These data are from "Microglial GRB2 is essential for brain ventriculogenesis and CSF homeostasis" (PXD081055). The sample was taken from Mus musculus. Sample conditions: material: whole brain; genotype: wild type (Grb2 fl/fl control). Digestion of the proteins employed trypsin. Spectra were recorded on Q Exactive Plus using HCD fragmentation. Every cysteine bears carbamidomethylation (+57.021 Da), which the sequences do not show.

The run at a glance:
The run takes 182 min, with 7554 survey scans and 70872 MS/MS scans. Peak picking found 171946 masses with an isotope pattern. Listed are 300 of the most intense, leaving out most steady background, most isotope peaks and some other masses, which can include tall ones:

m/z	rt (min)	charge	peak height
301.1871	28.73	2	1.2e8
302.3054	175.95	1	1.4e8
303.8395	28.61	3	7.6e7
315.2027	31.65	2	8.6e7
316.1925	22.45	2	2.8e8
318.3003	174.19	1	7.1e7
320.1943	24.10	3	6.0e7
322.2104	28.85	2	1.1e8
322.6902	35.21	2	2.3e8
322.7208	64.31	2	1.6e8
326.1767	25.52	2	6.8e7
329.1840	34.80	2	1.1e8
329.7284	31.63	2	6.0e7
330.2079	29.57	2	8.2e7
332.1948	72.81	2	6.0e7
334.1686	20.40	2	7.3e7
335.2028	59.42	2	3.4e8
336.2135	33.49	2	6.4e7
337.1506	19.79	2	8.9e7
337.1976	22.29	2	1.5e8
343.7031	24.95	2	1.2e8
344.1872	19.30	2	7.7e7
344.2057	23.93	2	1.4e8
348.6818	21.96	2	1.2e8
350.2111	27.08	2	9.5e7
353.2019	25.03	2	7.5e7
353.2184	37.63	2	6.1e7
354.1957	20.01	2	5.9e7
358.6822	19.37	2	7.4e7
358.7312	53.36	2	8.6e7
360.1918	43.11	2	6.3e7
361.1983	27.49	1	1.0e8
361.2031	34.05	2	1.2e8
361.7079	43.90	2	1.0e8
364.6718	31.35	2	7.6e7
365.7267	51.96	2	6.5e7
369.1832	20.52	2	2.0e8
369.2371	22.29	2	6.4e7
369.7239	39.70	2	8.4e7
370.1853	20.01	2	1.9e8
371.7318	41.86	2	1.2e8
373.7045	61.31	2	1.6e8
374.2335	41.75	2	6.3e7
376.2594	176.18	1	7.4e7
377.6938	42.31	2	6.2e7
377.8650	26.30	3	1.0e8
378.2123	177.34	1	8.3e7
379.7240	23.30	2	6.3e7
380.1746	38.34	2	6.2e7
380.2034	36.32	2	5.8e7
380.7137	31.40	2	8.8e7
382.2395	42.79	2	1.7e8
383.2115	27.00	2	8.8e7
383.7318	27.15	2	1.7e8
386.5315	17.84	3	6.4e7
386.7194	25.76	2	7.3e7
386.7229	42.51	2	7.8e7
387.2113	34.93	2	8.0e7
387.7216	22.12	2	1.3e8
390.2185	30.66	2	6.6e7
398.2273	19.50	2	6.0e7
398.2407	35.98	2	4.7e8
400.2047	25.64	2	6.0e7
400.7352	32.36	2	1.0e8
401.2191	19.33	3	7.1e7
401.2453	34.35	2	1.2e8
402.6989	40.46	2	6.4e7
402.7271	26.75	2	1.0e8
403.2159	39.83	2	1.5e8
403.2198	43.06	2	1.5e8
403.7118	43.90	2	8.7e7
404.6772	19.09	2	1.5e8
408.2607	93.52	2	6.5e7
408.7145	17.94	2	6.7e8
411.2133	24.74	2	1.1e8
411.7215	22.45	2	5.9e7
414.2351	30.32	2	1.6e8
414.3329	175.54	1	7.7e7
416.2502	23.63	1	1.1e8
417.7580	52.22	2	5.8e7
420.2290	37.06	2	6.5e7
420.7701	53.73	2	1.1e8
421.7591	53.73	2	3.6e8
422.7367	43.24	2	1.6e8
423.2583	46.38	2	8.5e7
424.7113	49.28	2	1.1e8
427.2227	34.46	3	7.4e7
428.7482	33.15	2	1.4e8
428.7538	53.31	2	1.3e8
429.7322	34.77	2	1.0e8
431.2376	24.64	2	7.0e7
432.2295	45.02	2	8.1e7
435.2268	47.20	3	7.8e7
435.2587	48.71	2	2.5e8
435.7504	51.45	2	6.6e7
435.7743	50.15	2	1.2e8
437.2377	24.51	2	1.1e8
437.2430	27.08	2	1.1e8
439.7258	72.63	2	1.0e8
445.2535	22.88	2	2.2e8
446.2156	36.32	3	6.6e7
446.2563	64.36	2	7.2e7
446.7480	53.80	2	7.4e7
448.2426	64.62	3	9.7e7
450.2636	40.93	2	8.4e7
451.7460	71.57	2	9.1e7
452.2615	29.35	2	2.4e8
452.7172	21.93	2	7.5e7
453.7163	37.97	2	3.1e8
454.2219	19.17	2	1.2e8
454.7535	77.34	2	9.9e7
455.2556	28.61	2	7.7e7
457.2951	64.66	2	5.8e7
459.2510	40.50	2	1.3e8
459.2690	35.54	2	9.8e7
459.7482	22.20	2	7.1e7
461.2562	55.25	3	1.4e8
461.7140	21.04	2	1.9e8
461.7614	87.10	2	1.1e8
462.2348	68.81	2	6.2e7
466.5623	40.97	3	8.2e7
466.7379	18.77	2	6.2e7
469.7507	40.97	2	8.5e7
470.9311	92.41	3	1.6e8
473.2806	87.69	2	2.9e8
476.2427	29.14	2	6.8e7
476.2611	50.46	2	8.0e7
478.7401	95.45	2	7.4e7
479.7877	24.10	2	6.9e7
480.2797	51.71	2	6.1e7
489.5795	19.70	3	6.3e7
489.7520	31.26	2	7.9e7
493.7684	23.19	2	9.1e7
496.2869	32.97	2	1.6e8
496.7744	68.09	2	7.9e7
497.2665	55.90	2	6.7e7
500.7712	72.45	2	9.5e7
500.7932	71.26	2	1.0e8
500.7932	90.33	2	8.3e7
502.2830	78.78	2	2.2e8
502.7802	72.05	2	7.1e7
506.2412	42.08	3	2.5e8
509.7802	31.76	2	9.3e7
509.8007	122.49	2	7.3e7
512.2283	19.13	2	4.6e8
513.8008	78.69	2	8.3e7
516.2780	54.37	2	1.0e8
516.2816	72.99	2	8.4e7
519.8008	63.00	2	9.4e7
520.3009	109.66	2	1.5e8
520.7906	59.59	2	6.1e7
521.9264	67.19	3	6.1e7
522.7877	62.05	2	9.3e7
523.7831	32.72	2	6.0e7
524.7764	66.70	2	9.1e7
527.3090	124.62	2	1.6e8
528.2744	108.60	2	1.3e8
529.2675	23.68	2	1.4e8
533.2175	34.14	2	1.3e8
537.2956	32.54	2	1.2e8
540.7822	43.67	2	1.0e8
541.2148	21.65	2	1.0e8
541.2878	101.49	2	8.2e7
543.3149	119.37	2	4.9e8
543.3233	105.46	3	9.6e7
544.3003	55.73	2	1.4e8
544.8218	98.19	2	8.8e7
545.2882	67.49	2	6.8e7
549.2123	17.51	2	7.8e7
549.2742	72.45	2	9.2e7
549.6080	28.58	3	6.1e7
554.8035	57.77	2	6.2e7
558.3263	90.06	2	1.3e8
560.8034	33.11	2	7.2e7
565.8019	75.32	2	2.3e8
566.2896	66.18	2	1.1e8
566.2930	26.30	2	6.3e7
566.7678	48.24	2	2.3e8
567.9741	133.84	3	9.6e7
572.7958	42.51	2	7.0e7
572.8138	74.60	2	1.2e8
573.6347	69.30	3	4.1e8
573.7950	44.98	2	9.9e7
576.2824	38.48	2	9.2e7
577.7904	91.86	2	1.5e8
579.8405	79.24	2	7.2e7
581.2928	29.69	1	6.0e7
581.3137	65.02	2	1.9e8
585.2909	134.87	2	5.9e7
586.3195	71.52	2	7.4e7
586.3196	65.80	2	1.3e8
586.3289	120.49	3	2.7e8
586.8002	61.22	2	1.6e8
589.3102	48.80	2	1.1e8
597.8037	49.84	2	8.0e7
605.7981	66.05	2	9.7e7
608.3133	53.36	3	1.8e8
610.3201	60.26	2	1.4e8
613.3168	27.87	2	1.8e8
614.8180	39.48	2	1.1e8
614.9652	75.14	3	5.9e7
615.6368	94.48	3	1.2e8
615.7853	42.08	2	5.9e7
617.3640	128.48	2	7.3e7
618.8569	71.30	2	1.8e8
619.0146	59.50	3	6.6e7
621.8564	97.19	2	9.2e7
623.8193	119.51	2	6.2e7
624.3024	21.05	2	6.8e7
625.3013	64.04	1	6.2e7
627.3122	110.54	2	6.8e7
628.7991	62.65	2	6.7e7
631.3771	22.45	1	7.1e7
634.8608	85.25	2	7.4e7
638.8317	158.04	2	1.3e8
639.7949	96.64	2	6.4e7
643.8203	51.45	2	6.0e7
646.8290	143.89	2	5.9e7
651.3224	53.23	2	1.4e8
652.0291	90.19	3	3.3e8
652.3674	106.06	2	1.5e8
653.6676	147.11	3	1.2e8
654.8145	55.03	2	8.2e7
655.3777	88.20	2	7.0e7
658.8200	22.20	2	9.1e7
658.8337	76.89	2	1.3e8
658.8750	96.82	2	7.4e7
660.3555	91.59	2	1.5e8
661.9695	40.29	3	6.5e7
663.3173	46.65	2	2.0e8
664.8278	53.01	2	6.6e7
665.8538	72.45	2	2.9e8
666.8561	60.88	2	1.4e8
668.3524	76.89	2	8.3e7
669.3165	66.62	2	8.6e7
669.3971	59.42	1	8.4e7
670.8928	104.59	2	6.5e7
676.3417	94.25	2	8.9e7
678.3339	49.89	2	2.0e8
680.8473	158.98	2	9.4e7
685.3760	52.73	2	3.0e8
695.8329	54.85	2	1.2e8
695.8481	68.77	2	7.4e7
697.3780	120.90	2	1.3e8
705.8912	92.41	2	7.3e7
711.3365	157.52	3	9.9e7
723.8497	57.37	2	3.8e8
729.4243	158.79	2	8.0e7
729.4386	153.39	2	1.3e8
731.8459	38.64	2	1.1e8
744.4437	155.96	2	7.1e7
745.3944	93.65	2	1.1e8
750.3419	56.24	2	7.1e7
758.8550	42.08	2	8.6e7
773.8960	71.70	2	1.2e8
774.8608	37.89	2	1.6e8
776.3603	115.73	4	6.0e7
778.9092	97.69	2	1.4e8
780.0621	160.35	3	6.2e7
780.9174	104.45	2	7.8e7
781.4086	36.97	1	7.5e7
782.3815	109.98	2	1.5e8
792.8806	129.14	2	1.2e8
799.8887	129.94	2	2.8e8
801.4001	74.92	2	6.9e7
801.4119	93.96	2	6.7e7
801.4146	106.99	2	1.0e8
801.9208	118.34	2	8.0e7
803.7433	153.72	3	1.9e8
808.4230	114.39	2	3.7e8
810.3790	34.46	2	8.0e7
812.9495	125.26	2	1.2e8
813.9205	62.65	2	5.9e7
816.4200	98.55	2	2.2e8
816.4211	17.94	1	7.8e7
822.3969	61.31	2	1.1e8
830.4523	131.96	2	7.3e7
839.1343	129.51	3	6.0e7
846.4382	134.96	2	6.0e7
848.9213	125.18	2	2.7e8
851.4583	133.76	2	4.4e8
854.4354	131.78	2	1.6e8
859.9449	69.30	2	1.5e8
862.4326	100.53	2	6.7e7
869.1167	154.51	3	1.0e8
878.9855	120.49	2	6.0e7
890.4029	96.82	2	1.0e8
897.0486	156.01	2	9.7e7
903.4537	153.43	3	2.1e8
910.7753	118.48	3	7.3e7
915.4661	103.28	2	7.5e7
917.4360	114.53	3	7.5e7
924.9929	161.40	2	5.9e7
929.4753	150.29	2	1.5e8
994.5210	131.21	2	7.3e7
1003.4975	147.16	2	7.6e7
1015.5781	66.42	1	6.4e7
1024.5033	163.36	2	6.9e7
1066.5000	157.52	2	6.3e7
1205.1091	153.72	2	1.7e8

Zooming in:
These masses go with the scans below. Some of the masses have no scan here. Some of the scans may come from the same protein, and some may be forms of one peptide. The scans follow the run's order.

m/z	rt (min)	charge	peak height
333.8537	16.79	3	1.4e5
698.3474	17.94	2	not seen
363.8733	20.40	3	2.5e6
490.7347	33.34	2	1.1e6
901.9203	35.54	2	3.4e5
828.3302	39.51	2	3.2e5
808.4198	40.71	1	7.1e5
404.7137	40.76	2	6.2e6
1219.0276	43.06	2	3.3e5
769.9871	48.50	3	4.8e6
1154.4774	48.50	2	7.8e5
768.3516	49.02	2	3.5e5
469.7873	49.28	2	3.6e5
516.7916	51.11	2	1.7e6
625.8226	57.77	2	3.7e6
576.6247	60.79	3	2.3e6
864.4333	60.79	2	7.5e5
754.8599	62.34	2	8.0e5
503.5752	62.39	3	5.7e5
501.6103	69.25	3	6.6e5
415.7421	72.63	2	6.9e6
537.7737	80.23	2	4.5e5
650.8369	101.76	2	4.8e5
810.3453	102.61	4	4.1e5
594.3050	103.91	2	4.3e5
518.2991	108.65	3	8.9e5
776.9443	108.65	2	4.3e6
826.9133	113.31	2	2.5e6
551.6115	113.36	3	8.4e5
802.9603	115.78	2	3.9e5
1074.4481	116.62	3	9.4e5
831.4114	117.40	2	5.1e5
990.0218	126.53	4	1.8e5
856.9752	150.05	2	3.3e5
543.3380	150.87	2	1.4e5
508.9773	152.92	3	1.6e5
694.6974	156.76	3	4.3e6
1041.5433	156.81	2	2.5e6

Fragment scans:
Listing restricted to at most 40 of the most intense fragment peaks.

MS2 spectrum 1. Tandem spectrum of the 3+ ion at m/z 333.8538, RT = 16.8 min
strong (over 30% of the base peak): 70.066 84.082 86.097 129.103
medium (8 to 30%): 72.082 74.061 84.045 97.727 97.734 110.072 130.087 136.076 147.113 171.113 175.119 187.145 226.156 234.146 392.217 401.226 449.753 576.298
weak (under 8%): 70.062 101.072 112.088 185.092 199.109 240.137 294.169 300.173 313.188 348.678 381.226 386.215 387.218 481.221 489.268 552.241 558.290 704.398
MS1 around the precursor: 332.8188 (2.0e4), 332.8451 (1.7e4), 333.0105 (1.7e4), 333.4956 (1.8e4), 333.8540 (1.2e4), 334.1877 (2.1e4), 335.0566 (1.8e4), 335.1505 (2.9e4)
Possible identities:
1. TPPKSPSASK [0.99]
Protein: Microtubule-associated protein tau (Mapt, P10637)
Explained peaks: 70.066 = immonium P, 129.103 = y1-H2O+, 84.082 = immonium K-NH3, 171.113 = a2+, 74.061 = y1++, 576.298 = y6+, 147.113 = y1+, 401.226 = y8++, 130.087 = y1-NH3+, 226.156 = int PK, 234.146 = y2+, 392.217 = y4+, 449.753 = y9++, 704.398 = y7+, 489.268 = y5+, 300.173 = y9+++, 558.290 = y6-H2O+, 199.109 = b2+, 313.188 = int PKS, 185.092 = int SP

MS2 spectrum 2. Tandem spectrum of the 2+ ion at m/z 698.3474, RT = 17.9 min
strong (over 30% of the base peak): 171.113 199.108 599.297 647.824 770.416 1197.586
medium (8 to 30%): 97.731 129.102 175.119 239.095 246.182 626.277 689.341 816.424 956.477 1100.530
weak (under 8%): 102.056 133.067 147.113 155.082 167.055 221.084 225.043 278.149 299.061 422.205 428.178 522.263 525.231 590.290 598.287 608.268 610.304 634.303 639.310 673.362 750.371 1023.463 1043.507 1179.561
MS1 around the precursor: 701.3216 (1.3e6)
Possible identities:
1. TPPGSGEPPKSGER [0.99]
Protein: Microtubule-associated protein tau (Mapt, P10637)
Explained peaks: 1197.586 = y12+, 647.824 = y13++, 171.113 = a2+, 770.416 = y7+, 599.297 = y12++, 199.108 = b2+, 1100.530 = y11+, 175.119 = y1+, 689.341 = p-H2O++, 956.477 = y9+, 626.277 = b7+, 428.178 = int PGSGE, 155.082 = int PG, 608.268 = b7-H2O+, 1043.507 = y10+, 673.362 = y6+, 422.205 = b5-H2O+, 278.149 = b3-H2O+, 522.263 = y10++, 525.231 = int PPGSGE, 639.310 = y13-NH3++, 102.056 = immonium E, 598.287 = a7+, 590.290 = y12-H2O++

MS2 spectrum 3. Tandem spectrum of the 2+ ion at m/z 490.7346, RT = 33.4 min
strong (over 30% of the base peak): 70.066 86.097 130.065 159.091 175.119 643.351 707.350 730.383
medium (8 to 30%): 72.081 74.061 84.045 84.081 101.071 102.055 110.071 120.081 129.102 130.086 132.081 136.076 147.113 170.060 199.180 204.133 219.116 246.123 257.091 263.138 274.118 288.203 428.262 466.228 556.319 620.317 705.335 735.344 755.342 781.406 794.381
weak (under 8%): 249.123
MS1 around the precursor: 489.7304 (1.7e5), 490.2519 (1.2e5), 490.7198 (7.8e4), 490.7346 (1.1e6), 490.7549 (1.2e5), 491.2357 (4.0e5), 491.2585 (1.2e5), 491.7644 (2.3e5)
Possible identities:
1. WSSQGM[Oxidation]LR [0.99]
Protein: Heat shock 70 kDa protein 12A (Hspa12a, Q8K0U4) (or a close relative)
Explained peaks: 159.091 = immonium W, 86.097 = immonium L/I, 643.351 = y6-CH4SO+, 730.383 = y7-CH4SO+, 175.119 = y1+, 707.350 = y6+, 794.381 = y7+, 428.262 = y4-CH4SO+, 84.045 = immonium Q-NH3, 620.317 = y5+, 101.071 = immonium Q, 556.319 = y5-CH4SO+, 288.203 = y2+, 274.118 = b2+, 246.123 = a2+

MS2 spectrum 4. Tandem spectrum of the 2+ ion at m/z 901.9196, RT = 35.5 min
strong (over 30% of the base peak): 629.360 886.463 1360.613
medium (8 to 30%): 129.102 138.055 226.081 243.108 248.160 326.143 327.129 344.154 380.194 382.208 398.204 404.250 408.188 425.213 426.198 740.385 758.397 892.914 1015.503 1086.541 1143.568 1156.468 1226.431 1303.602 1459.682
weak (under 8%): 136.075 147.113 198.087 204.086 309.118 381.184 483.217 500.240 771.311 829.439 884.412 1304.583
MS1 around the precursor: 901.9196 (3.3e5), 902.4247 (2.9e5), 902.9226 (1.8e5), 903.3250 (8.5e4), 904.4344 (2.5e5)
Possible identities:
1. QNTVGCGAEGAEPQGVTK [0.99]
Protein: Fructosamine-3-kinase (Fn3k, Q9ER35)
Explained peaks: 629.360 = y6+, 1360.613 = y14+, 886.463 = y9+, 1143.568 = y12+, 344.154 = b3+, 243.108 = b2+, 326.143 = b3-H2O+, 892.914 = p-H2O++, 1015.503 = y10+, 426.198 = b4-NH3+, 404.250 = y4+, 327.129 = b3-NH3+, 248.160 = y2+, 1303.602 = y13+, 1459.682 = y15+, 382.208 = int PQGV, 740.385 = y7-H2O+, 758.397 = y7+, 129.102 = y1-H2O+, 1156.468 = b12-H2O+, 226.081 = b2-NH3+, 425.213 = b4-H2O+, 1086.541 = y11+, 829.439 = y8+, 500.240 = b5+, 483.217 = b5-NH3+, 771.311 = b8-NH3+, 147.113 = y1+

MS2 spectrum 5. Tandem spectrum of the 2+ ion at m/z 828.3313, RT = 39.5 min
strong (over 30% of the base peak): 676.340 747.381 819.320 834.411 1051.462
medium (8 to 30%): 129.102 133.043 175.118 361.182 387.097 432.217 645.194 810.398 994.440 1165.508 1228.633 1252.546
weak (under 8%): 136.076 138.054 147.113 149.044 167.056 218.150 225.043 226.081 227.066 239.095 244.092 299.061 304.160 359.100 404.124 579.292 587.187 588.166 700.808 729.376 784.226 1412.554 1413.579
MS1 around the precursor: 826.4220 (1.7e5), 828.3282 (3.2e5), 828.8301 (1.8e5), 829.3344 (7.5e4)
Possible identities:
1. QDCSNGCSAPFAGER [0.99]
Protein: a variant or close relative of Branched-chain-amino-acid aminotransferase, cytosolic (Bcat1, P24288)
Explained peaks: 676.340 = y6+, 1051.462 = y10+, 834.411 = y8+, 747.381 = y7+, 819.320 = p-H2O++, 645.194 = b6-NH3+, 1252.546 = y12+, 175.118 = y1+, 1165.508 = y11+, 361.182 = y3+, 387.097 = b3-NH3+, 432.217 = y4+, 133.043 = immonium C(cam), 994.440 = y9+, 404.124 = b3+, 244.092 = b2+, 1412.554 = y13+, 729.376 = y7-H2O+, 587.187 = b5-H2O+, 579.292 = y5+, 588.166 = b5-NH3+, 304.160 = y2+, 226.081 = b2-H2O+, 227.066 = b2-NH3+

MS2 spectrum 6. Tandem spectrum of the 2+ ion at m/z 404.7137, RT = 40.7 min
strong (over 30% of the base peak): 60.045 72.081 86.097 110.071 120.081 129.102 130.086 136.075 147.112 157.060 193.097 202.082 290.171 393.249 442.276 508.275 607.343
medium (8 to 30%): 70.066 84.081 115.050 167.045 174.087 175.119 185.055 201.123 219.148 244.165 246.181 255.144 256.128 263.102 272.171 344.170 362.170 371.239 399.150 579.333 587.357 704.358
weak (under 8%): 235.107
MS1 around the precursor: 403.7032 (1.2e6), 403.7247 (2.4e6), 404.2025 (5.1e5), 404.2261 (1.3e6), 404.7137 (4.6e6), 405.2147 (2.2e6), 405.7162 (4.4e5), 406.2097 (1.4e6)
Possible identities:
1. SNVDFVK [0.99]
Protein: Heat shock 70 kDa protein 12A (Hspa12a, Q8K0U4)
Explained peaks: 60.045 = a1+, 147.112 = y1+, 202.082 = b2+, 120.081 = immonium F, 508.275 = y4+, 130.086 = y1-NH3+, 607.343 = y5+, 129.102 = y1-H2O+, 393.249 = y3+, 72.081 = immonium V, 84.081 = immonium K-NH3, 362.170 = int VDF, 246.181 = y2+, 185.055 = b2-NH3+, 263.102 = int DF, 704.358 = y6-NH3+, 399.150 = b4-NH3+, 174.087 = a2+, 235.107 = int DF-CO

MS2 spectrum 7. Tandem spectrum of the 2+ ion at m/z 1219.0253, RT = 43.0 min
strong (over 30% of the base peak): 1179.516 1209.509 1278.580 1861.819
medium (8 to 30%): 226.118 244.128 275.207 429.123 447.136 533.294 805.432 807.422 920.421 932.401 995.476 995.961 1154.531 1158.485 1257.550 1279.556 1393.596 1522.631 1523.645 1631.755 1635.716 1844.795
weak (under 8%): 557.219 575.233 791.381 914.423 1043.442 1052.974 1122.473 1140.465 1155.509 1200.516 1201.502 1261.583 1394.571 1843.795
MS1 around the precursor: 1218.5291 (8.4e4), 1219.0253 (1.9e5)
Possible identities:
1. ESDDKPEIEDVGSDEEEEEKK as its M+1 isotope [0.99]
Protein: Heat shock protein HSP 90-alpha (Hsp90aa1, P07901)
Explained peaks: 1861.819 = y16+, 1209.509 = p-H2O++, 1179.516 = y10+, 1278.580 = y11+, 1523.645 = y13+ isotope, 1393.596 = y12+, 920.421 = y7+, 1522.631 = y13+, 447.136 = b4+, 1635.716 = y14+, 1158.485 = b10+, 429.123 = b4-H2O+, 244.128 = int DK, 275.207 = y2+, 1257.550 = b11+, 995.476 = y17++, 1844.795 = y16-NH3+, 533.294 = y4+, 791.381 = y6+, 914.423 = b8+, 1052.974 = y18++, 1043.442 = b9+, 1843.795 = y16-H2O+, 557.219 = b5-H2O+, 575.233 = b5+, 1140.465 = b10-H2O+, 1122.473 = y9+

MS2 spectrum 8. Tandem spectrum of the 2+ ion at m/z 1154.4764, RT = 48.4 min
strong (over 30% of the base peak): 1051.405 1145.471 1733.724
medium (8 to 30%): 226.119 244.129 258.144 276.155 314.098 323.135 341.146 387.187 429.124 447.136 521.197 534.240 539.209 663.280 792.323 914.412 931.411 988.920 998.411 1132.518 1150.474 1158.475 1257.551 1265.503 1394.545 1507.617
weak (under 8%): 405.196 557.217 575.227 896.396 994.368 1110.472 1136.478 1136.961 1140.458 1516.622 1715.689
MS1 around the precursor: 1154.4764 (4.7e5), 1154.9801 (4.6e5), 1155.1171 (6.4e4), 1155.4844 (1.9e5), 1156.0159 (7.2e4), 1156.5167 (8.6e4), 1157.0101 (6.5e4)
Possible identities:
1. ESDDKPEIEDVGSDEEEEEK [0.99]
Protein: Heat shock protein HSP 90-alpha (Hsp90aa1, P07901)
Explained peaks: 1733.724 = y15+, 1051.405 = y9+, 1145.471 = p-H2O++, 1150.474 = y10+, 1394.545 = y12+, 1265.503 = y11+, 792.323 = y6+, 931.411 = y16++, 447.136 = b4+, 1507.617 = y13+, 276.155 = y2+, 534.240 = y4+, 1257.551 = b11+, 988.920 = y17++, 244.129 = int DK, 429.124 = b4-H2O+, 914.412 = b8+, 258.144 = y2-H2O+, 663.280 = y5+, 1158.475 = b10+, 387.187 = y3-H2O+, 314.098 = b3-H2O+, 1516.622 = b14+, 994.368 = y8+, 557.217 = b5-H2O+, 575.227 = b5+, 896.396 = b8-H2O+, 405.196 = y3+, 1715.689 = y15-H2O+, 1140.458 = b10-H2O+

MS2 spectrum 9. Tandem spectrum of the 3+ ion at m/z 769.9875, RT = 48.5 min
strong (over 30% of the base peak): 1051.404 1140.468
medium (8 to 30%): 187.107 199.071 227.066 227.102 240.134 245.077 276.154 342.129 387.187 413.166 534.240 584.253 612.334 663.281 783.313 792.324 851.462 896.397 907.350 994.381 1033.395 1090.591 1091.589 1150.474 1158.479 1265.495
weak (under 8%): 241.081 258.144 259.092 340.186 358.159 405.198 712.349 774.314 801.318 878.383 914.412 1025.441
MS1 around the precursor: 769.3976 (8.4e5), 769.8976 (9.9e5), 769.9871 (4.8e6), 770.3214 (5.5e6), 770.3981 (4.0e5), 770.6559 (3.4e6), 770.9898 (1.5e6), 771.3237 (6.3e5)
The same neutral mass as scan 8, in a different charge state and at about the same time. Recurring here: scan 8's y3+, y4+, y5+, y6+, y8+, y9+, y10+ and y11+.
Possible identities:
1. ESDDKPEIEDVGSDEEEEEK [0.99]
Protein: Heat shock protein HSP 90-alpha (Hsp90aa1, P07901)
Explained peaks: 1051.404 = y9+, 1140.468 = b10-H2O+, 783.313 = b7-H2O+, 1158.479 = b10+, 994.381 = y8+, 896.397 = b8-H2O+, 907.350 = y7+, 792.324 = y6+, 663.281 = y5+, 245.077 = int ED, 584.253 = int PEIED, 534.240 = y4+, 1150.474 = y10+, 1033.395 = y9-H2O+, 1265.495 = y11+, 227.066 = int ED-H2O, 387.187 = y3-H2O+, 227.102 = int PE, 276.154 = y2+, 199.071 = b2-H2O+, 914.412 = b8+, 241.081 = int EE-H2O, 259.092 = int EE, 405.198 = y3+, 340.186 = int PEI, 258.144 = y2-H2O+, 1025.441 = b9-H2O+, 358.159 = int IED, 774.314 = y6-H2O+, 801.318 = b7+

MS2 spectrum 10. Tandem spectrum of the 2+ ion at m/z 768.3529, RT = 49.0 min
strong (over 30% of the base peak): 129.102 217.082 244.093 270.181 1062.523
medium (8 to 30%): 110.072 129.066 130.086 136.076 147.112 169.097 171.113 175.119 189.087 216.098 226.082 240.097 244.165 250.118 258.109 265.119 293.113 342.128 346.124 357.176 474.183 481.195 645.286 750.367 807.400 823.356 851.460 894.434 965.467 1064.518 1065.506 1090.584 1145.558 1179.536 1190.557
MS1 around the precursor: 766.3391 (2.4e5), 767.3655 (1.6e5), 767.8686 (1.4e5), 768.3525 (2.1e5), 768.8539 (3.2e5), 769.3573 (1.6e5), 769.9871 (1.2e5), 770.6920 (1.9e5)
Possible identities:
1. NEIDLQNTATECK [0.90]
Protein: Contactin-associated protein like 5-1 (Cntnap5a, Q0V8T9)
Explained peaks: 129.102 = y1-H2O+, 244.093 = b2+, 1064.518 = y9+, 216.098 = a2+, 1179.536 = y10+, 147.112 = y1+, 823.356 = y7+, 130.086 = y1-NH3+, 357.176 = b3+, 226.082 = b2-H2O+

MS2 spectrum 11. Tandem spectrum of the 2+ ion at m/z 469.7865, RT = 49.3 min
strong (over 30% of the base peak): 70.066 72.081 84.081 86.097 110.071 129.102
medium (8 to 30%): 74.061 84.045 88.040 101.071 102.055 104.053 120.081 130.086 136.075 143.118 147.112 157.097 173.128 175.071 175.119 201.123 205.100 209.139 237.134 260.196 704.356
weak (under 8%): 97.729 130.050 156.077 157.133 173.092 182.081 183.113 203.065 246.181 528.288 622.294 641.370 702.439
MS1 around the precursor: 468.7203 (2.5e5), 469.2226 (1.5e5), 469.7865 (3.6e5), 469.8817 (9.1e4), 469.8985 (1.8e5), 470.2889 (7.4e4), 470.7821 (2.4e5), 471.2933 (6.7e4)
Possible identities:
1. HVILSEIK [0.90]
Protein: Ribosome quality control complex subunit TCF25 (Tcf25, Q8R3L2)
Explained peaks: 86.097 = immonium L/I, 129.102 = y1-H2O+, 84.081 = immonium K-NH3, 110.071 = immonium H, 72.081 = immonium V, 147.112 = y1+, 209.139 = a2+, 130.086 = y1-NH3+, 84.045 = immonium E-H2O, 237.134 = b2+, 102.055 = immonium E, 260.196 = y2+, 702.439 = y6+

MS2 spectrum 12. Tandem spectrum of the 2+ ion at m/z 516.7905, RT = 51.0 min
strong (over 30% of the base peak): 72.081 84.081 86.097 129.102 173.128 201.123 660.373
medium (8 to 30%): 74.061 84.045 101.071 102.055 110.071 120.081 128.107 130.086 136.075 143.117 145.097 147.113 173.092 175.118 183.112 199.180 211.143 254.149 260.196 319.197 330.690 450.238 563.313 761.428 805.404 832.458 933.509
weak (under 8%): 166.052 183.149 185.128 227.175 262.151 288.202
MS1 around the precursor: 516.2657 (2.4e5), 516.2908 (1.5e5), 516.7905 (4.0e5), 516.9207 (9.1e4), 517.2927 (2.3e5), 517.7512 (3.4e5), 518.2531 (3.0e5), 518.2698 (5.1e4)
Possible identities:
1. VTATPLMTAK [0.99]
Protein: Pre-rRNA-processing protein TSR2 homolog (Tsr2, Q8C8T8)
Explained peaks: 86.097 = immonium L/I, 72.081 = immonium V, 129.102 = y1-H2O+, 84.081 = immonium K-NH3, 660.373 = y6+, 173.128 = a2+, 201.123 = b2+, 147.113 = y1+, 832.458 = y8+, 183.112 = b2-H2O+, 254.149 = b3-H2O+, 130.086 = y1-NH3+, 173.092 = int TA, 319.197 = y3+, 211.143 = int PL, 933.509 = y9+, 145.097 = int TA-CO, 74.061 = immonium T, 330.690 = y6++, 450.238 = y4+, 761.428 = y7+, 183.149 = int PL-CO

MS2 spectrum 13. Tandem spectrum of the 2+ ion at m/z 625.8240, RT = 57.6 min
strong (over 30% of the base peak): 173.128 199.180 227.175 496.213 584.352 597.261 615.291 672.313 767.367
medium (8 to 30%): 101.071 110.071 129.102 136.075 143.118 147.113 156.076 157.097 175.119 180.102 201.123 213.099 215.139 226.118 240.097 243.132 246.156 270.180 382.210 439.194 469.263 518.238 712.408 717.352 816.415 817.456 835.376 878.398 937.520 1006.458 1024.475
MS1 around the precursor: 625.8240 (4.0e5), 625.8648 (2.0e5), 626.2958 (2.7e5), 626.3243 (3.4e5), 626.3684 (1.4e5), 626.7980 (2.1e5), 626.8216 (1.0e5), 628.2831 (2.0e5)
Possible identities:
1. LLEQGITGPEGH [0.99]
Protein: Dihydropyrimidinase-related protein 4 (Dpysl4, O35098)
Explained peaks: 199.180 = a2+, 597.261 = y6+, 227.175 = b2+, 496.213 = y5+, 767.367 = y8+, 439.194 = y4+, 110.071 = immonium H, 878.398 = y9-NH3+, 156.076 = y1+, 213.099 = y2+, 1024.475 = y10+, 101.071 = immonium Q, 1006.458 = y10-H2O+, 243.132 = int LE, 215.139 = int IT

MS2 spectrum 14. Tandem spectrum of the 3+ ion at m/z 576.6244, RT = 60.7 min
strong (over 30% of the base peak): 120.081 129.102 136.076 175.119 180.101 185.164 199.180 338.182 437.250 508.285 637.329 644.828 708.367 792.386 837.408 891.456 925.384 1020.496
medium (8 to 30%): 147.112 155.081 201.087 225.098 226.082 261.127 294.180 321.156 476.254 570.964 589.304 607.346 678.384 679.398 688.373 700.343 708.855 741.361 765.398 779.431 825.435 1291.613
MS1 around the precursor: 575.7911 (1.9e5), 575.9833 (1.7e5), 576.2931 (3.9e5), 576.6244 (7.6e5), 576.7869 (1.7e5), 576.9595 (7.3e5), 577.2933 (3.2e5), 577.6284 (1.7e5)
Possible identities:
1. VLSHPEEVEAEAVYR [0.99]
Protein: Dihydropyrimidinase-related protein 4 (Dpysl4, O35098)
Explained peaks: 508.285 = y4+, 708.367 = y6+, 792.386 = b7+, 637.329 = y5+, 437.250 = b4+, 175.119 = y1+, 338.182 = y2+, 891.456 = b8+, 837.408 = y7+, 136.076 = immonium Y, 185.164 = a2+, 1020.496 = b9+, 1291.613 = b12+, 201.087 = int EA, 225.098 = int SH, 321.156 = y2-NH3+

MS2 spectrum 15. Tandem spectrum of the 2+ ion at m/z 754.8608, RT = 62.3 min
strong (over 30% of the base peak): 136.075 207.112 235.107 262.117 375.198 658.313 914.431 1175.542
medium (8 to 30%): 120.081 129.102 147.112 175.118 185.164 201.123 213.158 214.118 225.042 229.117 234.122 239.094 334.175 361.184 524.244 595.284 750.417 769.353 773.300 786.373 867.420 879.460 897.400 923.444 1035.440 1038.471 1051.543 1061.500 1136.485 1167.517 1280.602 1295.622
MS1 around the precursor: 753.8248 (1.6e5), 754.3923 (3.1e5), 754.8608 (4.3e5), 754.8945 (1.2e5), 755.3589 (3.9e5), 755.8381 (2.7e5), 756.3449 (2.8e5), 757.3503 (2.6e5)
Possible identities:
1. EVLEDFAEDGEKK [0.90]
Protein: Dynamin-like GTPase OPA1, mitochondrial (Opa1, P58281)
Explained peaks: 201.123 = a2+, 120.081 = immonium F, 129.102 = y1-H2O+, 1038.471 = y9+, 147.112 = y1+, 229.117 = b2+, 923.444 = y8+, 1167.517 = y10+, 1280.602 = y11+

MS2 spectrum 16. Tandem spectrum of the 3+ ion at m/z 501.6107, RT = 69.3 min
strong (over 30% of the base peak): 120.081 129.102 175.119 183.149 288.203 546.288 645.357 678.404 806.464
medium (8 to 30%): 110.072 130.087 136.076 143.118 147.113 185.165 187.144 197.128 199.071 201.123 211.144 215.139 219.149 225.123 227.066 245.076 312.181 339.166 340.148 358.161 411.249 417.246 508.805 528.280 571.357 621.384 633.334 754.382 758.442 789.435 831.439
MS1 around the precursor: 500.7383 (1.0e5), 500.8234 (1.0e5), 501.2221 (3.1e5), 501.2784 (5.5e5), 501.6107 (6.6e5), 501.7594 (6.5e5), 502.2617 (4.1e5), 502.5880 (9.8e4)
Possible identities:
1. ELNEPIQGPLVHR as its M+1 isotope [0.99]
Protein: von Willebrand factor A domain-containing protein 5A (AW551984, Q8BGF0)
Explained peaks: 678.404 = y6+, 175.119 = y1+, 806.464 = y7+, 215.139 = a2+, 621.384 = y5+, 110.072 = immonium H, 339.166 = b3-H2O+, 789.435 = y7-NH3+, 225.123 = b2-H2O+, 508.805 = y9++, 312.181 = y2+, 340.148 = b3-NH3+, 411.249 = y3+

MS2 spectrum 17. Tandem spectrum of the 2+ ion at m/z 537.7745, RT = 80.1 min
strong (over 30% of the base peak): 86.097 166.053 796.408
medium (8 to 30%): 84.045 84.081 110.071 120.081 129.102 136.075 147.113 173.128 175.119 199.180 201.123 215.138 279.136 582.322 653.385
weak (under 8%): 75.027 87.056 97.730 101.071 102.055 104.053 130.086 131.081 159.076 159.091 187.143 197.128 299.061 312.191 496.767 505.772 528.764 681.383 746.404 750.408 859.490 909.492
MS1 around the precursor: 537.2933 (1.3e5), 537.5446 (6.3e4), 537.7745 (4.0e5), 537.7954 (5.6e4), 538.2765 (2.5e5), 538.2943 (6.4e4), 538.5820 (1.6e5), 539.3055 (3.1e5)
Possible identities:
1. RPAAWVDLM[Oxidation] [0.98]
Protein: Heat shock 70 kDa protein 12A (Hspa12a, Q8K0U4)
Explained peaks: 86.097 = immonium L/I, 796.408 = b7+, 166.053 = y1+, 215.138 = y2-CH4SO+, 279.136 = y2+, 653.385 = a6+, 909.492 = b8+, 104.053 = immonium M, 102.055 = y1-CH4SO+, 681.383 = b6+, 159.091 = immonium W, 528.764 = p-H2O++, 505.772 = p-CH4SO++

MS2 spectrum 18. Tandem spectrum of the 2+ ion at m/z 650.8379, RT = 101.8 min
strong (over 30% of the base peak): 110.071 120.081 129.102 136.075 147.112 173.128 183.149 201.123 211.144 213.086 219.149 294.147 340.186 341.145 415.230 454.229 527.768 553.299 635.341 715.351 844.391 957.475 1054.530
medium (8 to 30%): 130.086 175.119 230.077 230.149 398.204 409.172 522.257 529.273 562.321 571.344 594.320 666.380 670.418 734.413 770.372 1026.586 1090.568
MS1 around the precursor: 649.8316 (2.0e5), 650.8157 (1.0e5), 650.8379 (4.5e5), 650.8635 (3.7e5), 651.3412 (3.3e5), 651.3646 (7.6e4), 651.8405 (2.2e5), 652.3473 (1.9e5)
Possible identities:
1. FVPLEWNPNGK [0.99]
Protein: Contactin-associated protein like 5-1 (Cntnap5a, Q0V8T9) (or a close relative)
Explained peaks: 120.081 = immonium F, 415.230 = y4+, 219.149 = a2+, 844.391 = y7+, 129.102 = y1-H2O+, 527.768 = y9++, 957.475 = y8+, 147.112 = y1+, 1054.530 = y9+, 715.351 = y6+, 340.186 = int PLE, 529.273 = y5+, 130.086 = y1-NH3+, 398.204 = y4-NH3+
Probably mixed in: IPDQLVILDM[Oxidation]K (2+), giving 211.144 = b2+, 294.147 = y2+, 409.172 = y3+, 454.229 = b4+, 522.257 = y4+, 635.341 = y5+, 666.380 = b6+, 734.413 = y6+

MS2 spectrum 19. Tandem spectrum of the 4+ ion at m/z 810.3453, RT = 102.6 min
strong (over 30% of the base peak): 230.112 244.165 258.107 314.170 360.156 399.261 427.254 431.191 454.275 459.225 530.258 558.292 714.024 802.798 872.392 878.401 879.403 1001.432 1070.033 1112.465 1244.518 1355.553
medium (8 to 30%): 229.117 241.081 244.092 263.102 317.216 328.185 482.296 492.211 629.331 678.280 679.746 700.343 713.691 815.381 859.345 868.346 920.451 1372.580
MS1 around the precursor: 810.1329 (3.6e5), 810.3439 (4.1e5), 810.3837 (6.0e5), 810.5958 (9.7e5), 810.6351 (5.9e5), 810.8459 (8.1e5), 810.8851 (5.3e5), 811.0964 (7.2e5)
Possible identities:
1. QEFDTMEDHAGDYTLLQDQEGDMDHGLK [0.90]
Protein: Microtubule-associated protein tau (Mapt, P10637)
Explained peaks: 872.392 = y8+, 1244.518 = y11+, 454.275 = y4+, 1001.432 = y9+, 1112.465 = y10-NH3+, 258.107 = b2+, 1355.553 = y12-NH3+, 230.112 = a2+, 700.343 = y6+, 1372.580 = y12+, 679.746 = b12-H2O++, 241.081 = b2-NH3+, 317.216 = y3+, 492.211 = y9-H2O++, 263.102 = int FD, 868.346 = b15-H2O++, 244.092 = int QD, 678.280 = y12-NH3++

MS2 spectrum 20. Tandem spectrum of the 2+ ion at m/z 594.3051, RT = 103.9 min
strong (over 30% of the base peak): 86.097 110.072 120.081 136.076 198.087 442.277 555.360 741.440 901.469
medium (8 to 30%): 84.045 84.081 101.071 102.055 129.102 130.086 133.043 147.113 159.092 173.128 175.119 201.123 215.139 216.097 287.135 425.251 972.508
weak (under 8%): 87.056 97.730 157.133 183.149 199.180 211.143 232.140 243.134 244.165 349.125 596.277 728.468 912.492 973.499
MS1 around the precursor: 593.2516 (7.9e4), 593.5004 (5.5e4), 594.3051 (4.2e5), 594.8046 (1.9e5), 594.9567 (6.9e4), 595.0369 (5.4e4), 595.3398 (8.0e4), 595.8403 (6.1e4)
Possible identities:
1. GSAACWLPLGR [0.99]
Protein: Protein unc-13 homolog A (Unc13a, Q4KUS2)
Explained peaks: 86.097 = immonium L/I, 442.277 = y4+, 741.440 = y6+, 901.469 = y7+, 555.360 = y5+, 198.087 = b3-H2O+, 175.119 = y1+, 216.097 = b3+, 159.092 = immonium W, 287.135 = b4+, 972.508 = y8+, 133.043 = immonium C(cam), 425.251 = y4-NH3+, 232.140 = y2+, 183.149 = int LP-CO, 211.143 = int LP

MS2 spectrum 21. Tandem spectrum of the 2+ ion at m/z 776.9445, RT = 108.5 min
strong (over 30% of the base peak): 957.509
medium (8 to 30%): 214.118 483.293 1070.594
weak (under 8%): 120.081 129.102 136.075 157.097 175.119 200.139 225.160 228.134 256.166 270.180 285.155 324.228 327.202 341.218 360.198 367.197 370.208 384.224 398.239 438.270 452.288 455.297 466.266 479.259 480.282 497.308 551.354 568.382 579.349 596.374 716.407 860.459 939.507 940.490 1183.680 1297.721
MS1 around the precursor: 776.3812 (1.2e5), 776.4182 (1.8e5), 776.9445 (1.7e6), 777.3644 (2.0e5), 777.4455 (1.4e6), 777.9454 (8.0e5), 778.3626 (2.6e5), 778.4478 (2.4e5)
Possible identities:
1. GVVNILPGSGSLVGQR [0.99]
Protein: Cytosolic 10-formyltetrahydrofolate dehydrogenase (Aldh1l1, Q8R0Y6)
Explained peaks: 957.509 = y10+, 1070.594 = y11+, 214.118 = int VN, 483.293 = b5+, 466.266 = b5-NH3+, 438.270 = int NILP, 228.134 = int NI, 370.208 = b4+, 327.202 = int VNI, 455.297 = a5+, 129.102 = a2+, 860.459 = y9+, 479.259 = y10++, 200.139 = int NI-CO, 1183.680 = y12+, 940.490 = y10-NH3+, 157.097 = b2+, 596.374 = b6+, 256.166 = b3+, 175.119 = y1+, 1297.721 = y13+, 579.349 = b6-NH3+, 360.198 = y3+, 341.218 = int NIL, 939.507 = y10-H2O+, 324.228 = int ILP, 716.407 = y7+, 270.180 = int LVG, 285.155 = int VGQ, 398.239 = int LVGQ, 568.382 = a6+

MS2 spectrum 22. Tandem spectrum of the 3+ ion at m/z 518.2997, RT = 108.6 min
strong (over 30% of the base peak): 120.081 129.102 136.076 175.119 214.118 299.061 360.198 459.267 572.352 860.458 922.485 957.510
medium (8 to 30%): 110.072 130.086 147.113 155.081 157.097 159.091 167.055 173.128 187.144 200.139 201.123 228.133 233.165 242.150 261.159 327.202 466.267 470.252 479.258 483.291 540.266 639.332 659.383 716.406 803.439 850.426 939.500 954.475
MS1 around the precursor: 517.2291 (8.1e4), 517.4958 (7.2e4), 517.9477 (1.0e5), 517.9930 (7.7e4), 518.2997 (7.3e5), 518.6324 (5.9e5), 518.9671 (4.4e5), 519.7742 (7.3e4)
Same neutral mass as scan 21, in a different charge state and at about the same time. The peaks in common include that scan's b2+, b5+, y1+, y3+, y7+, y9+, y10+ and y10++.
Possible identities:
1. GVVNILPGSGSLVGQR [0.99]
Protein: Cytosolic 10-formyltetrahydrofolate dehydrogenase (Aldh1l1, Q8R0Y6)
Explained peaks: 459.267 = y4+, 360.198 = y3+, 129.102 = a2+, 957.510 = y10+, 860.458 = y9+, 214.118 = int VN, 175.119 = y1+, 572.352 = y5+, 479.258 = y10++, 470.252 = y10-H2O++, 157.097 = b2+, 228.133 = int NI, 327.202 = int VNI, 200.139 = int NI-CO, 173.128 = int SL-CO, 716.406 = y7+, 939.500 = y10-H2O+, 466.267 = b5-NH3+, 803.439 = y8+, 659.383 = y6+, 201.123 = int SL, 483.291 = b5+, 155.081 = int PG

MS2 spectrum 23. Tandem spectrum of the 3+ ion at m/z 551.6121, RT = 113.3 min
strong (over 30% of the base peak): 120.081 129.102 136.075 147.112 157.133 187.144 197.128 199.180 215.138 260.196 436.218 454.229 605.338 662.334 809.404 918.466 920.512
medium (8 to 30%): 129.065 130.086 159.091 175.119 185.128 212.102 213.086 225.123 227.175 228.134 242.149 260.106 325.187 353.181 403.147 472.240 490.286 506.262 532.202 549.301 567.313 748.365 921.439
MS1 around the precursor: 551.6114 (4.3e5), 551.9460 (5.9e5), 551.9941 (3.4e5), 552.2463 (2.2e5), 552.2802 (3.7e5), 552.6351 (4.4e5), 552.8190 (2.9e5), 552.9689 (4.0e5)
Possible identities:
1. EIQTIMQFGDTEIK [0.90]
Protein: Heat shock 70 kDa protein 12A (Hspa12a, Q8K0U4)
Explained peaks: 120.081 = immonium F, 662.334 = y6+, 809.404 = y7+, 454.229 = b4-H2O+, 215.138 = a2+, 129.102 = y1-H2O+, 147.112 = y1+, 260.196 = y2+, 490.286 = y4+, 567.313 = b5-H2O+, 353.181 = b3-H2O+, 130.086 = y1-NH3+, 472.240 = b4+, 242.149 = int IQ, 403.147 = int GDTE, 260.106 = int MQ, 225.123 = b2-H2O+

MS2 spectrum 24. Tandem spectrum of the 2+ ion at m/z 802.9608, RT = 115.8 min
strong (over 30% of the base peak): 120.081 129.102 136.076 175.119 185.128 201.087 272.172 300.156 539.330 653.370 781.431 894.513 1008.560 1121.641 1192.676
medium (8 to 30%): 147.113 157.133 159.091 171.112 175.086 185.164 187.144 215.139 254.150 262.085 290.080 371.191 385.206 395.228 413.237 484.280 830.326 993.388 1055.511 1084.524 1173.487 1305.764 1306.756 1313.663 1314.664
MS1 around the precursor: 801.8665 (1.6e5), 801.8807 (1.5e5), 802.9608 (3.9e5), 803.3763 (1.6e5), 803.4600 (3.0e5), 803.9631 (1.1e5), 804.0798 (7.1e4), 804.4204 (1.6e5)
Possible identities:
1. EAVLALNIQNPGIPR [0.99]
Protein: Semaphorin-4A (Sema4a, Q62178)
Explained peaks: 1008.560 = y9+, 272.172 = y2+, 1121.641 = y10+, 1192.676 = y11+, 781.431 = y7+, 539.330 = y5+, 201.087 = b2+, 300.156 = b3+, 653.370 = y6+, 894.513 = y8+, 175.119 = y1+, 185.128 = int LA, 157.133 = int LA-CO, 1306.756 = y12+ isotope, 1305.764 = y12+, 484.280 = b5+, 171.112 = int AV, 413.237 = b4+, 395.228 = b4-H2O+

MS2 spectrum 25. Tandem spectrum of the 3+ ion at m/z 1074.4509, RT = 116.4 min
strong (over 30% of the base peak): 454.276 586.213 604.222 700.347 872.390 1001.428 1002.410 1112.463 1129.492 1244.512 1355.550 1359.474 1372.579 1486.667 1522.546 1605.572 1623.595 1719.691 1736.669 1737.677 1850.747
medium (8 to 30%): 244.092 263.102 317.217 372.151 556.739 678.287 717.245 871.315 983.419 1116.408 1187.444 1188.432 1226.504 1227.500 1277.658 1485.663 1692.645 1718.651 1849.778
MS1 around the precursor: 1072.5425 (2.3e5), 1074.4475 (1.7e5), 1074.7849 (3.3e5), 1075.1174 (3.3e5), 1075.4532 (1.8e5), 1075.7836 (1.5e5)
Compared with scan 19, this peptide measures about 17.02 Da lighter. The peaks in common include that scan's y3+, y4+, y6+, y8+, y9+, y11+ and y12+.
Possible identities:
1. [Gln->pyro-Glu]-QEFDTMEDHAGDYTLLQDQEGDMDHGLK [0.99]
Protein: Microtubule-associated protein tau (Mapt, P10637)
Explained peaks: 1244.512 = y11+, 1605.572 = b14-H2O+, 872.390 = y8+, 454.276 = y4+, 1355.550 = y12-NH3+, 1359.474 = b12+, 1372.579 = y12+, 604.222 = b5+, 1001.428 = y9+, 1112.463 = y10-NH3+, 1623.595 = b14+, 700.347 = y6+, 1737.677 = b15+ isotope, 1486.667 = y13+ isotope, 1522.546 = b13+, 1736.669 = b15+, 586.213 = b5-H2O+, 1129.492 = y10+, 1718.651 = b15-H2O+, 1485.663 = y13+, 244.092 = int QD, 1227.500 = y11-NH3+, 983.419 = y9-H2O+, 556.739 = y10-NH3++, 263.102 = int FD, 1187.444 = b10+, 678.287 = y12-NH3++, 1849.778 = b16+, 1116.408 = b9+, 1226.504 = y11-H2O+, 317.217 = y3+, 717.245 = b6-H2O+, 372.151 = int QDQ

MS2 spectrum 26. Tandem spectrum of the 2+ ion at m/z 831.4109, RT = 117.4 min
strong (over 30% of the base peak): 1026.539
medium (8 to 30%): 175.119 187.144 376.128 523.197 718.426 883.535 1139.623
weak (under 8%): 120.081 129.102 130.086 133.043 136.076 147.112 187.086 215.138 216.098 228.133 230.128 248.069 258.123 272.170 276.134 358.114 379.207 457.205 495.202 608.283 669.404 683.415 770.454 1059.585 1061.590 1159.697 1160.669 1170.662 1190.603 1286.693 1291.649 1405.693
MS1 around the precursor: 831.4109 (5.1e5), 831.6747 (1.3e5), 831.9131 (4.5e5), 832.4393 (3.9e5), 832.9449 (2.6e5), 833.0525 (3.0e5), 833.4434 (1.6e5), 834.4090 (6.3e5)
Possible identities:
1. CSQFIPMEVINAPR [0.99]
Protein: Cytosolic 10-formyltetrahydrofolate dehydrogenase (Aldh1l1, Q8R0Y6)
Explained peaks: 1026.539 = y9+, 376.128 = b3+, 523.197 = b4+, 175.119 = y1+, 1139.623 = y10+, 495.202 = a4+, 358.114 = b3-H2O+, 120.081 = immonium F, 1286.693 = y11+, 216.098 = int SQ, 228.133 = int IN, 133.043 = a1+, 669.404 = y6+, 248.069 = b2+, 272.170 = y2+, 276.134 = int QF

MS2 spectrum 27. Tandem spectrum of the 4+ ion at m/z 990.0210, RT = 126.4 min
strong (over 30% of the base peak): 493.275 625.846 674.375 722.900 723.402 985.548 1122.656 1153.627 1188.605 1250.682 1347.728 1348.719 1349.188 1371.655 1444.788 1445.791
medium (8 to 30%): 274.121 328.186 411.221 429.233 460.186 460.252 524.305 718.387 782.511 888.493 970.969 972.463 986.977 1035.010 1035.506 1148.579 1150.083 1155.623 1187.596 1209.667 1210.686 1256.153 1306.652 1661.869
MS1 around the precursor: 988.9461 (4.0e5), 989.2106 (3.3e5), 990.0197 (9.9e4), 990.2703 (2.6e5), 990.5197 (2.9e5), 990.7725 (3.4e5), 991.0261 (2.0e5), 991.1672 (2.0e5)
Possible identities:
1. VVETIQAQLLSTHDQPSAQHLSEPPPPAPGLSWGAGLK [0.60]
Protein: Isoform 2 of Serine/threonine-protein kinase BRSK2 (Brsk2, Q69Z98-2) (or a close relative), if the peptide is right
Explained peaks: 723.402 = b7-H2O+, 985.548 = y10+, 722.900 = y15++, 1445.791 = y15+ isotope, 1444.788 = y15+, 625.846 = y13++, 1250.682 = y13+, 493.275 = y10++, 1153.627 = y12+, 674.375 = y14++, 1347.728 = y14+, 429.233 = b4+, 411.221 = b4-H2O+, 460.252 = int PPPPA, 718.387 = y7+, 524.305 = b5-H2O+, 328.186 = b3+, 888.493 = y9+

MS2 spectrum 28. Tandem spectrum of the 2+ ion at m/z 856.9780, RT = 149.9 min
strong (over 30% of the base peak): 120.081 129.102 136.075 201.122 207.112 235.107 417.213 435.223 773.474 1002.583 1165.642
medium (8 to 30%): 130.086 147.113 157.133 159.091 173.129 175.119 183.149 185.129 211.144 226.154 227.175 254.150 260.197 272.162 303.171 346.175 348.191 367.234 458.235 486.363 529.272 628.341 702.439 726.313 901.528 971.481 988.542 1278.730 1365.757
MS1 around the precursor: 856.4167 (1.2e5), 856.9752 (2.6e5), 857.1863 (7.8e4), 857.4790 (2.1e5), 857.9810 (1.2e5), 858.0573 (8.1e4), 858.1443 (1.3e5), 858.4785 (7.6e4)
Possible identities:
1. YALSLYTQATDLLIK [0.99]
Protein: Protein unc-13 homolog A (Unc13a, Q4KUS2)
Explained peaks: 136.075 = immonium Y, 235.107 = b2+, 1165.642 = y10+, 1002.583 = y9+, 207.112 = a2+, 417.213 = b4-H2O+, 129.102 = y1-H2O+, 201.122 = int LS, 773.474 = y7+, 435.223 = b4+, 1278.730 = y11+, 1365.757 = y12+, 147.113 = y1+, 260.197 = y2+, 702.439 = y6+, 348.191 = b3+, 486.363 = y4+, 173.129 = int LS-CO, 901.528 = y8+, 130.086 = y1-NH3+, 272.162 = int ALS, 254.150 = int ALS-H2O, 227.175 = int LL, 157.133 = int AL-CO, 185.129 = int AL

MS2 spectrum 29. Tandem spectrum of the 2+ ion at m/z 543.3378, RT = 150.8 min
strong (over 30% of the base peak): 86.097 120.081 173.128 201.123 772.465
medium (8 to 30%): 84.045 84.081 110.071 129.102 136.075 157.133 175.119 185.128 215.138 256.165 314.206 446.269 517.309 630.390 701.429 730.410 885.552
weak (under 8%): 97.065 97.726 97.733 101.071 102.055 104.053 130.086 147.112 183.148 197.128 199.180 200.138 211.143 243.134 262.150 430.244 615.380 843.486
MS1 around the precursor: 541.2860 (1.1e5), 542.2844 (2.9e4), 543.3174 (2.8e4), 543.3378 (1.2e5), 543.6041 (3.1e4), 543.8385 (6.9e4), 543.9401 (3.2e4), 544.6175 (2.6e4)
Possible identities:
1. SLLAALAALSR [0.99]
Protein: Sprouty-related, EVH1 domain-containing protein 3 (Spred3, Q6P6N5)
Explained peaks: 86.097 = immonium L/I, 173.128 = a2+, 772.465 = y8+, 201.123 = b2+, 701.429 = y7+, 517.309 = y5+, 885.552 = y9+, 630.390 = y6+, 175.119 = y1+, 314.206 = b3+, 185.128 = int LA, 446.269 = y4+, 256.165 = int LAA, 157.133 = int LA-CO, 262.150 = y2+

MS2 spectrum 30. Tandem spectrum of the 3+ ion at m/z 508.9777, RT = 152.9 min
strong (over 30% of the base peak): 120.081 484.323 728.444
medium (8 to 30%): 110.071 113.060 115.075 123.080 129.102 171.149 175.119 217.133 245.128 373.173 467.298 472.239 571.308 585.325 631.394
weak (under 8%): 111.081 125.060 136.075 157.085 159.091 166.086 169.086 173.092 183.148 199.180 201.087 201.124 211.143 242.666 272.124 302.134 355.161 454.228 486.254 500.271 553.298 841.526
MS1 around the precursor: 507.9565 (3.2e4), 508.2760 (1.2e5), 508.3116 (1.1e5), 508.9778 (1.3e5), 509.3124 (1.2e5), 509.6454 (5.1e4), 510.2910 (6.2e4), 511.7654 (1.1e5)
Possible identities:
1. VVTAEAIIPFPLVR [0.99]
Protein: Protein misato homolog 1 (Msto1, Q2YDW2)
Explained peaks: 728.444 = y6+, 484.323 = y4+, 120.081 = immonium F, 217.133 = int PF-CO, 571.308 = b6+, 175.119 = y1+, 373.173 = int TAEA, 171.149 = a2+, 631.394 = y5+, 467.298 = y4-NH3+, 245.128 = int PF, 173.092 = int TA, 211.143 = int IP, 553.298 = b6-H2O+, 302.134 = int TAE, 201.087 = int AE, 242.666 = y4++, 841.526 = y7+, 500.271 = b5+, 201.124 = int VT, 272.124 = int AEA, 183.148 = int IP-CO

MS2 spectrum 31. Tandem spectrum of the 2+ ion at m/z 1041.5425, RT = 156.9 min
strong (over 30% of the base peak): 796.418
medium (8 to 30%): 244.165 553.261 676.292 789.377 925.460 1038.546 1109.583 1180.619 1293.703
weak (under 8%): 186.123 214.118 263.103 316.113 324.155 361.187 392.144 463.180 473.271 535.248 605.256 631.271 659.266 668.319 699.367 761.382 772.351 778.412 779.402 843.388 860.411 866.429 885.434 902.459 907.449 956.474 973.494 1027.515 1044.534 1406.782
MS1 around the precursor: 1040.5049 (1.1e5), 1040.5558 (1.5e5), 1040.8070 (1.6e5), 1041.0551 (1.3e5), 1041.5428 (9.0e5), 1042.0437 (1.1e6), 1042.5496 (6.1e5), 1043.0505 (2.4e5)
Possible identities:
1. NVFDEAILAALEPPETQPK [0.99]
Protein: a variant or close relative of Cell division control protein 42 homolog (Cdc42, P60766)
Explained peaks: 796.418 = y7+, 1109.583 = y10+, 1180.619 = y11+, 553.261 = int PPETQ, 1293.703 = y12+, 676.292 = b6+, 925.460 = y8+, 1038.546 = y9+, 789.377 = b7+, 244.165 = y2+, 907.449 = y8-H2O+, 463.180 = int FDEA, 659.266 = b6-NH3+, 473.271 = y4+, 186.123 = a2+, 973.494 = b9+, 699.367 = y6+, 1044.534 = b10+, 214.118 = b2+, 772.351 = b7-NH3+, 778.412 = y7-H2O+, 1406.782 = y13+, 902.459 = b8+, 316.113 = int DEA, 605.256 = b5+, 392.144 = int FDE, 761.382 = a7+, 956.474 = b9-NH3+, 885.434 = b8-NH3+, 361.187 = b3+, 324.155 = int EPP, 263.103 = int FD, 1027.515 = b10-NH3+

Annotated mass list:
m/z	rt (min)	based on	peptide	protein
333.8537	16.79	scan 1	TPPKSPSASK	Mapt
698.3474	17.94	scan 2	TPPGSGEPPKSGER	Mapt
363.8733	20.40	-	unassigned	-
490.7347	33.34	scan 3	WSSQGM[Oxidation]LR	Hspa12a (or a close relative)
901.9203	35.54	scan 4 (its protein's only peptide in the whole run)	QNTVGCGAEGAEPQGVTK	Fn3k (rests on one peptide)
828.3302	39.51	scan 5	QDCSNGCSAPFAGER	a variant or close relative of Bcat1
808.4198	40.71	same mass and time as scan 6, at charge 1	SNVDFVK	Hspa12a
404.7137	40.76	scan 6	SNVDFVK	Hspa12a
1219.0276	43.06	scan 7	ESDDKPEIEDVGSDEEEEEKK as its M+1 isotope	Hsp90aa1
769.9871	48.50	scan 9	ESDDKPEIEDVGSDEEEEEK	Hsp90aa1
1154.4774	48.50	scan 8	ESDDKPEIEDVGSDEEEEEK	Hsp90aa1
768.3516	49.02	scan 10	NEIDLQNTATECK	Cntnap5a
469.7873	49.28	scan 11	HVILSEIK	Tcf25
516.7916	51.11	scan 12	VTATPLMTAK	Tsr2
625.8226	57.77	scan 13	LLEQGITGPEGH	Dpysl4
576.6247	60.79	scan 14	VLSHPEEVEAEAVYR	Dpysl4
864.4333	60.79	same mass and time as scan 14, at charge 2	VLSHPEEVEAEAVYR	Dpysl4
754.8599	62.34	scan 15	EVLEDFAEDGEKK	Opa1
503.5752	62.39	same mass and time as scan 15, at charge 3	EVLEDFAEDGEKK	Opa1
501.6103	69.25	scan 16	ELNEPIQGPLVHR as its M+1 isotope	von Willebrand factor A domain-containing protein 5A (Q8BGF0)
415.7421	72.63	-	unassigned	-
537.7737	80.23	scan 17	RPAAWVDLM[Oxidation]	Hspa12a
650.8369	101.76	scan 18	FVPLEWNPNGK	Cntnap5a (or a close relative)
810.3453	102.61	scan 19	QEFDTMEDHAGDYTLLQDQEGDMDHGLK	Mapt
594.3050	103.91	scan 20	GSAACWLPLGR	Unc13a
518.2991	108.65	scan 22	GVVNILPGSGSLVGQR	Aldh1l1
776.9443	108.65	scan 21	GVVNILPGSGSLVGQR	Aldh1l1
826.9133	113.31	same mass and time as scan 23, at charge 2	EIQTIMQFGDTEIK	Hspa12a
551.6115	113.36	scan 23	EIQTIMQFGDTEIK	Hspa12a
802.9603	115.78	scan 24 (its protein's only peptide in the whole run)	EAVLALNIQNPGIPR	Sema4a (rests on one peptide)
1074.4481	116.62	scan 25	[Gln->pyro-Glu]-QEFDTMEDHAGDYTLLQDQEGDMDHGLK	Mapt
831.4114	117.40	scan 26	CSQFIPMEVINAPR	Aldh1l1
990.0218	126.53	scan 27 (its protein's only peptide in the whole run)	VVETIQAQLLSTHDQPSAQHLSEPPPPAPGLSWGAGLK (uncertain)	Brsk2 (or a close relative), if the peptide is right (rests on one peptide)
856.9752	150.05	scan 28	YALSLYTQATDLLIK	Unc13a
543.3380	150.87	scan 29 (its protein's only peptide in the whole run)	SLLAALAALSR	Spred3 (rests on one peptide)
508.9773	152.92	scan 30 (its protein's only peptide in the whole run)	VVTAEAIIPFPLVR	Msto1 (rests on one peptide)
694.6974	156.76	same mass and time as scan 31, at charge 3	NVFDEAILAALEPPETQPK	a variant or close relative of Cdc42
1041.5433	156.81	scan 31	NVFDEAILAALEPPETQPK	a variant or close relative of Cdc42

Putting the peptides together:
- Scans 1, 2, 19 and 25: 3 peptides of Microtubule-associated protein tau (Mapt, P10637). These scans cover residues 6-33, 473-486 and 523-532 of its 733 residues.
- Scans 3, 6, 17 and 23: 4 peptides of Heat shock 70 kDa protein 12A (Hspa12a, Q8K0U4). These scans cover residues 375-383, 428-442 and 641-654 of its 675 residues. 1 of the peptides could also come from a close relative.
- Scans 7, 8 and 9: 2 peptides of Heat shock protein HSP 90-alpha (Hsp90aa1, P07901). These scans cover residues 251-271 of its 733 residues.
- Scans 10 and 18: 2 peptides of Contactin-associated protein like 5-1 (Cntnap5a, Q0V8T9). These scans cover residues 154-164 and 1287-1299 of its 1304 residues. 1 of the peptides could also come from a close relative.
- Scans 13 and 14: 2 peptides of Dihydropyrimidinase-related protein 4 (Dpysl4, O35098). These scans cover residues 212-238 of its 572 residues.
- Scans 20 and 28: 2 peptides of Protein unc-13 homolog A (Unc13a, Q4KUS2). These scans cover residues 1505-1519 and 1656-1666 of its 1712 residues.
- Scans 21, 22 and 26: 2 peptides of Cytosolic 10-formyltetrahydrofolate dehydrogenase (Aldh1l1, Q8R0Y6). These scans cover residues 86-99 and 621-636 of its 902 residues.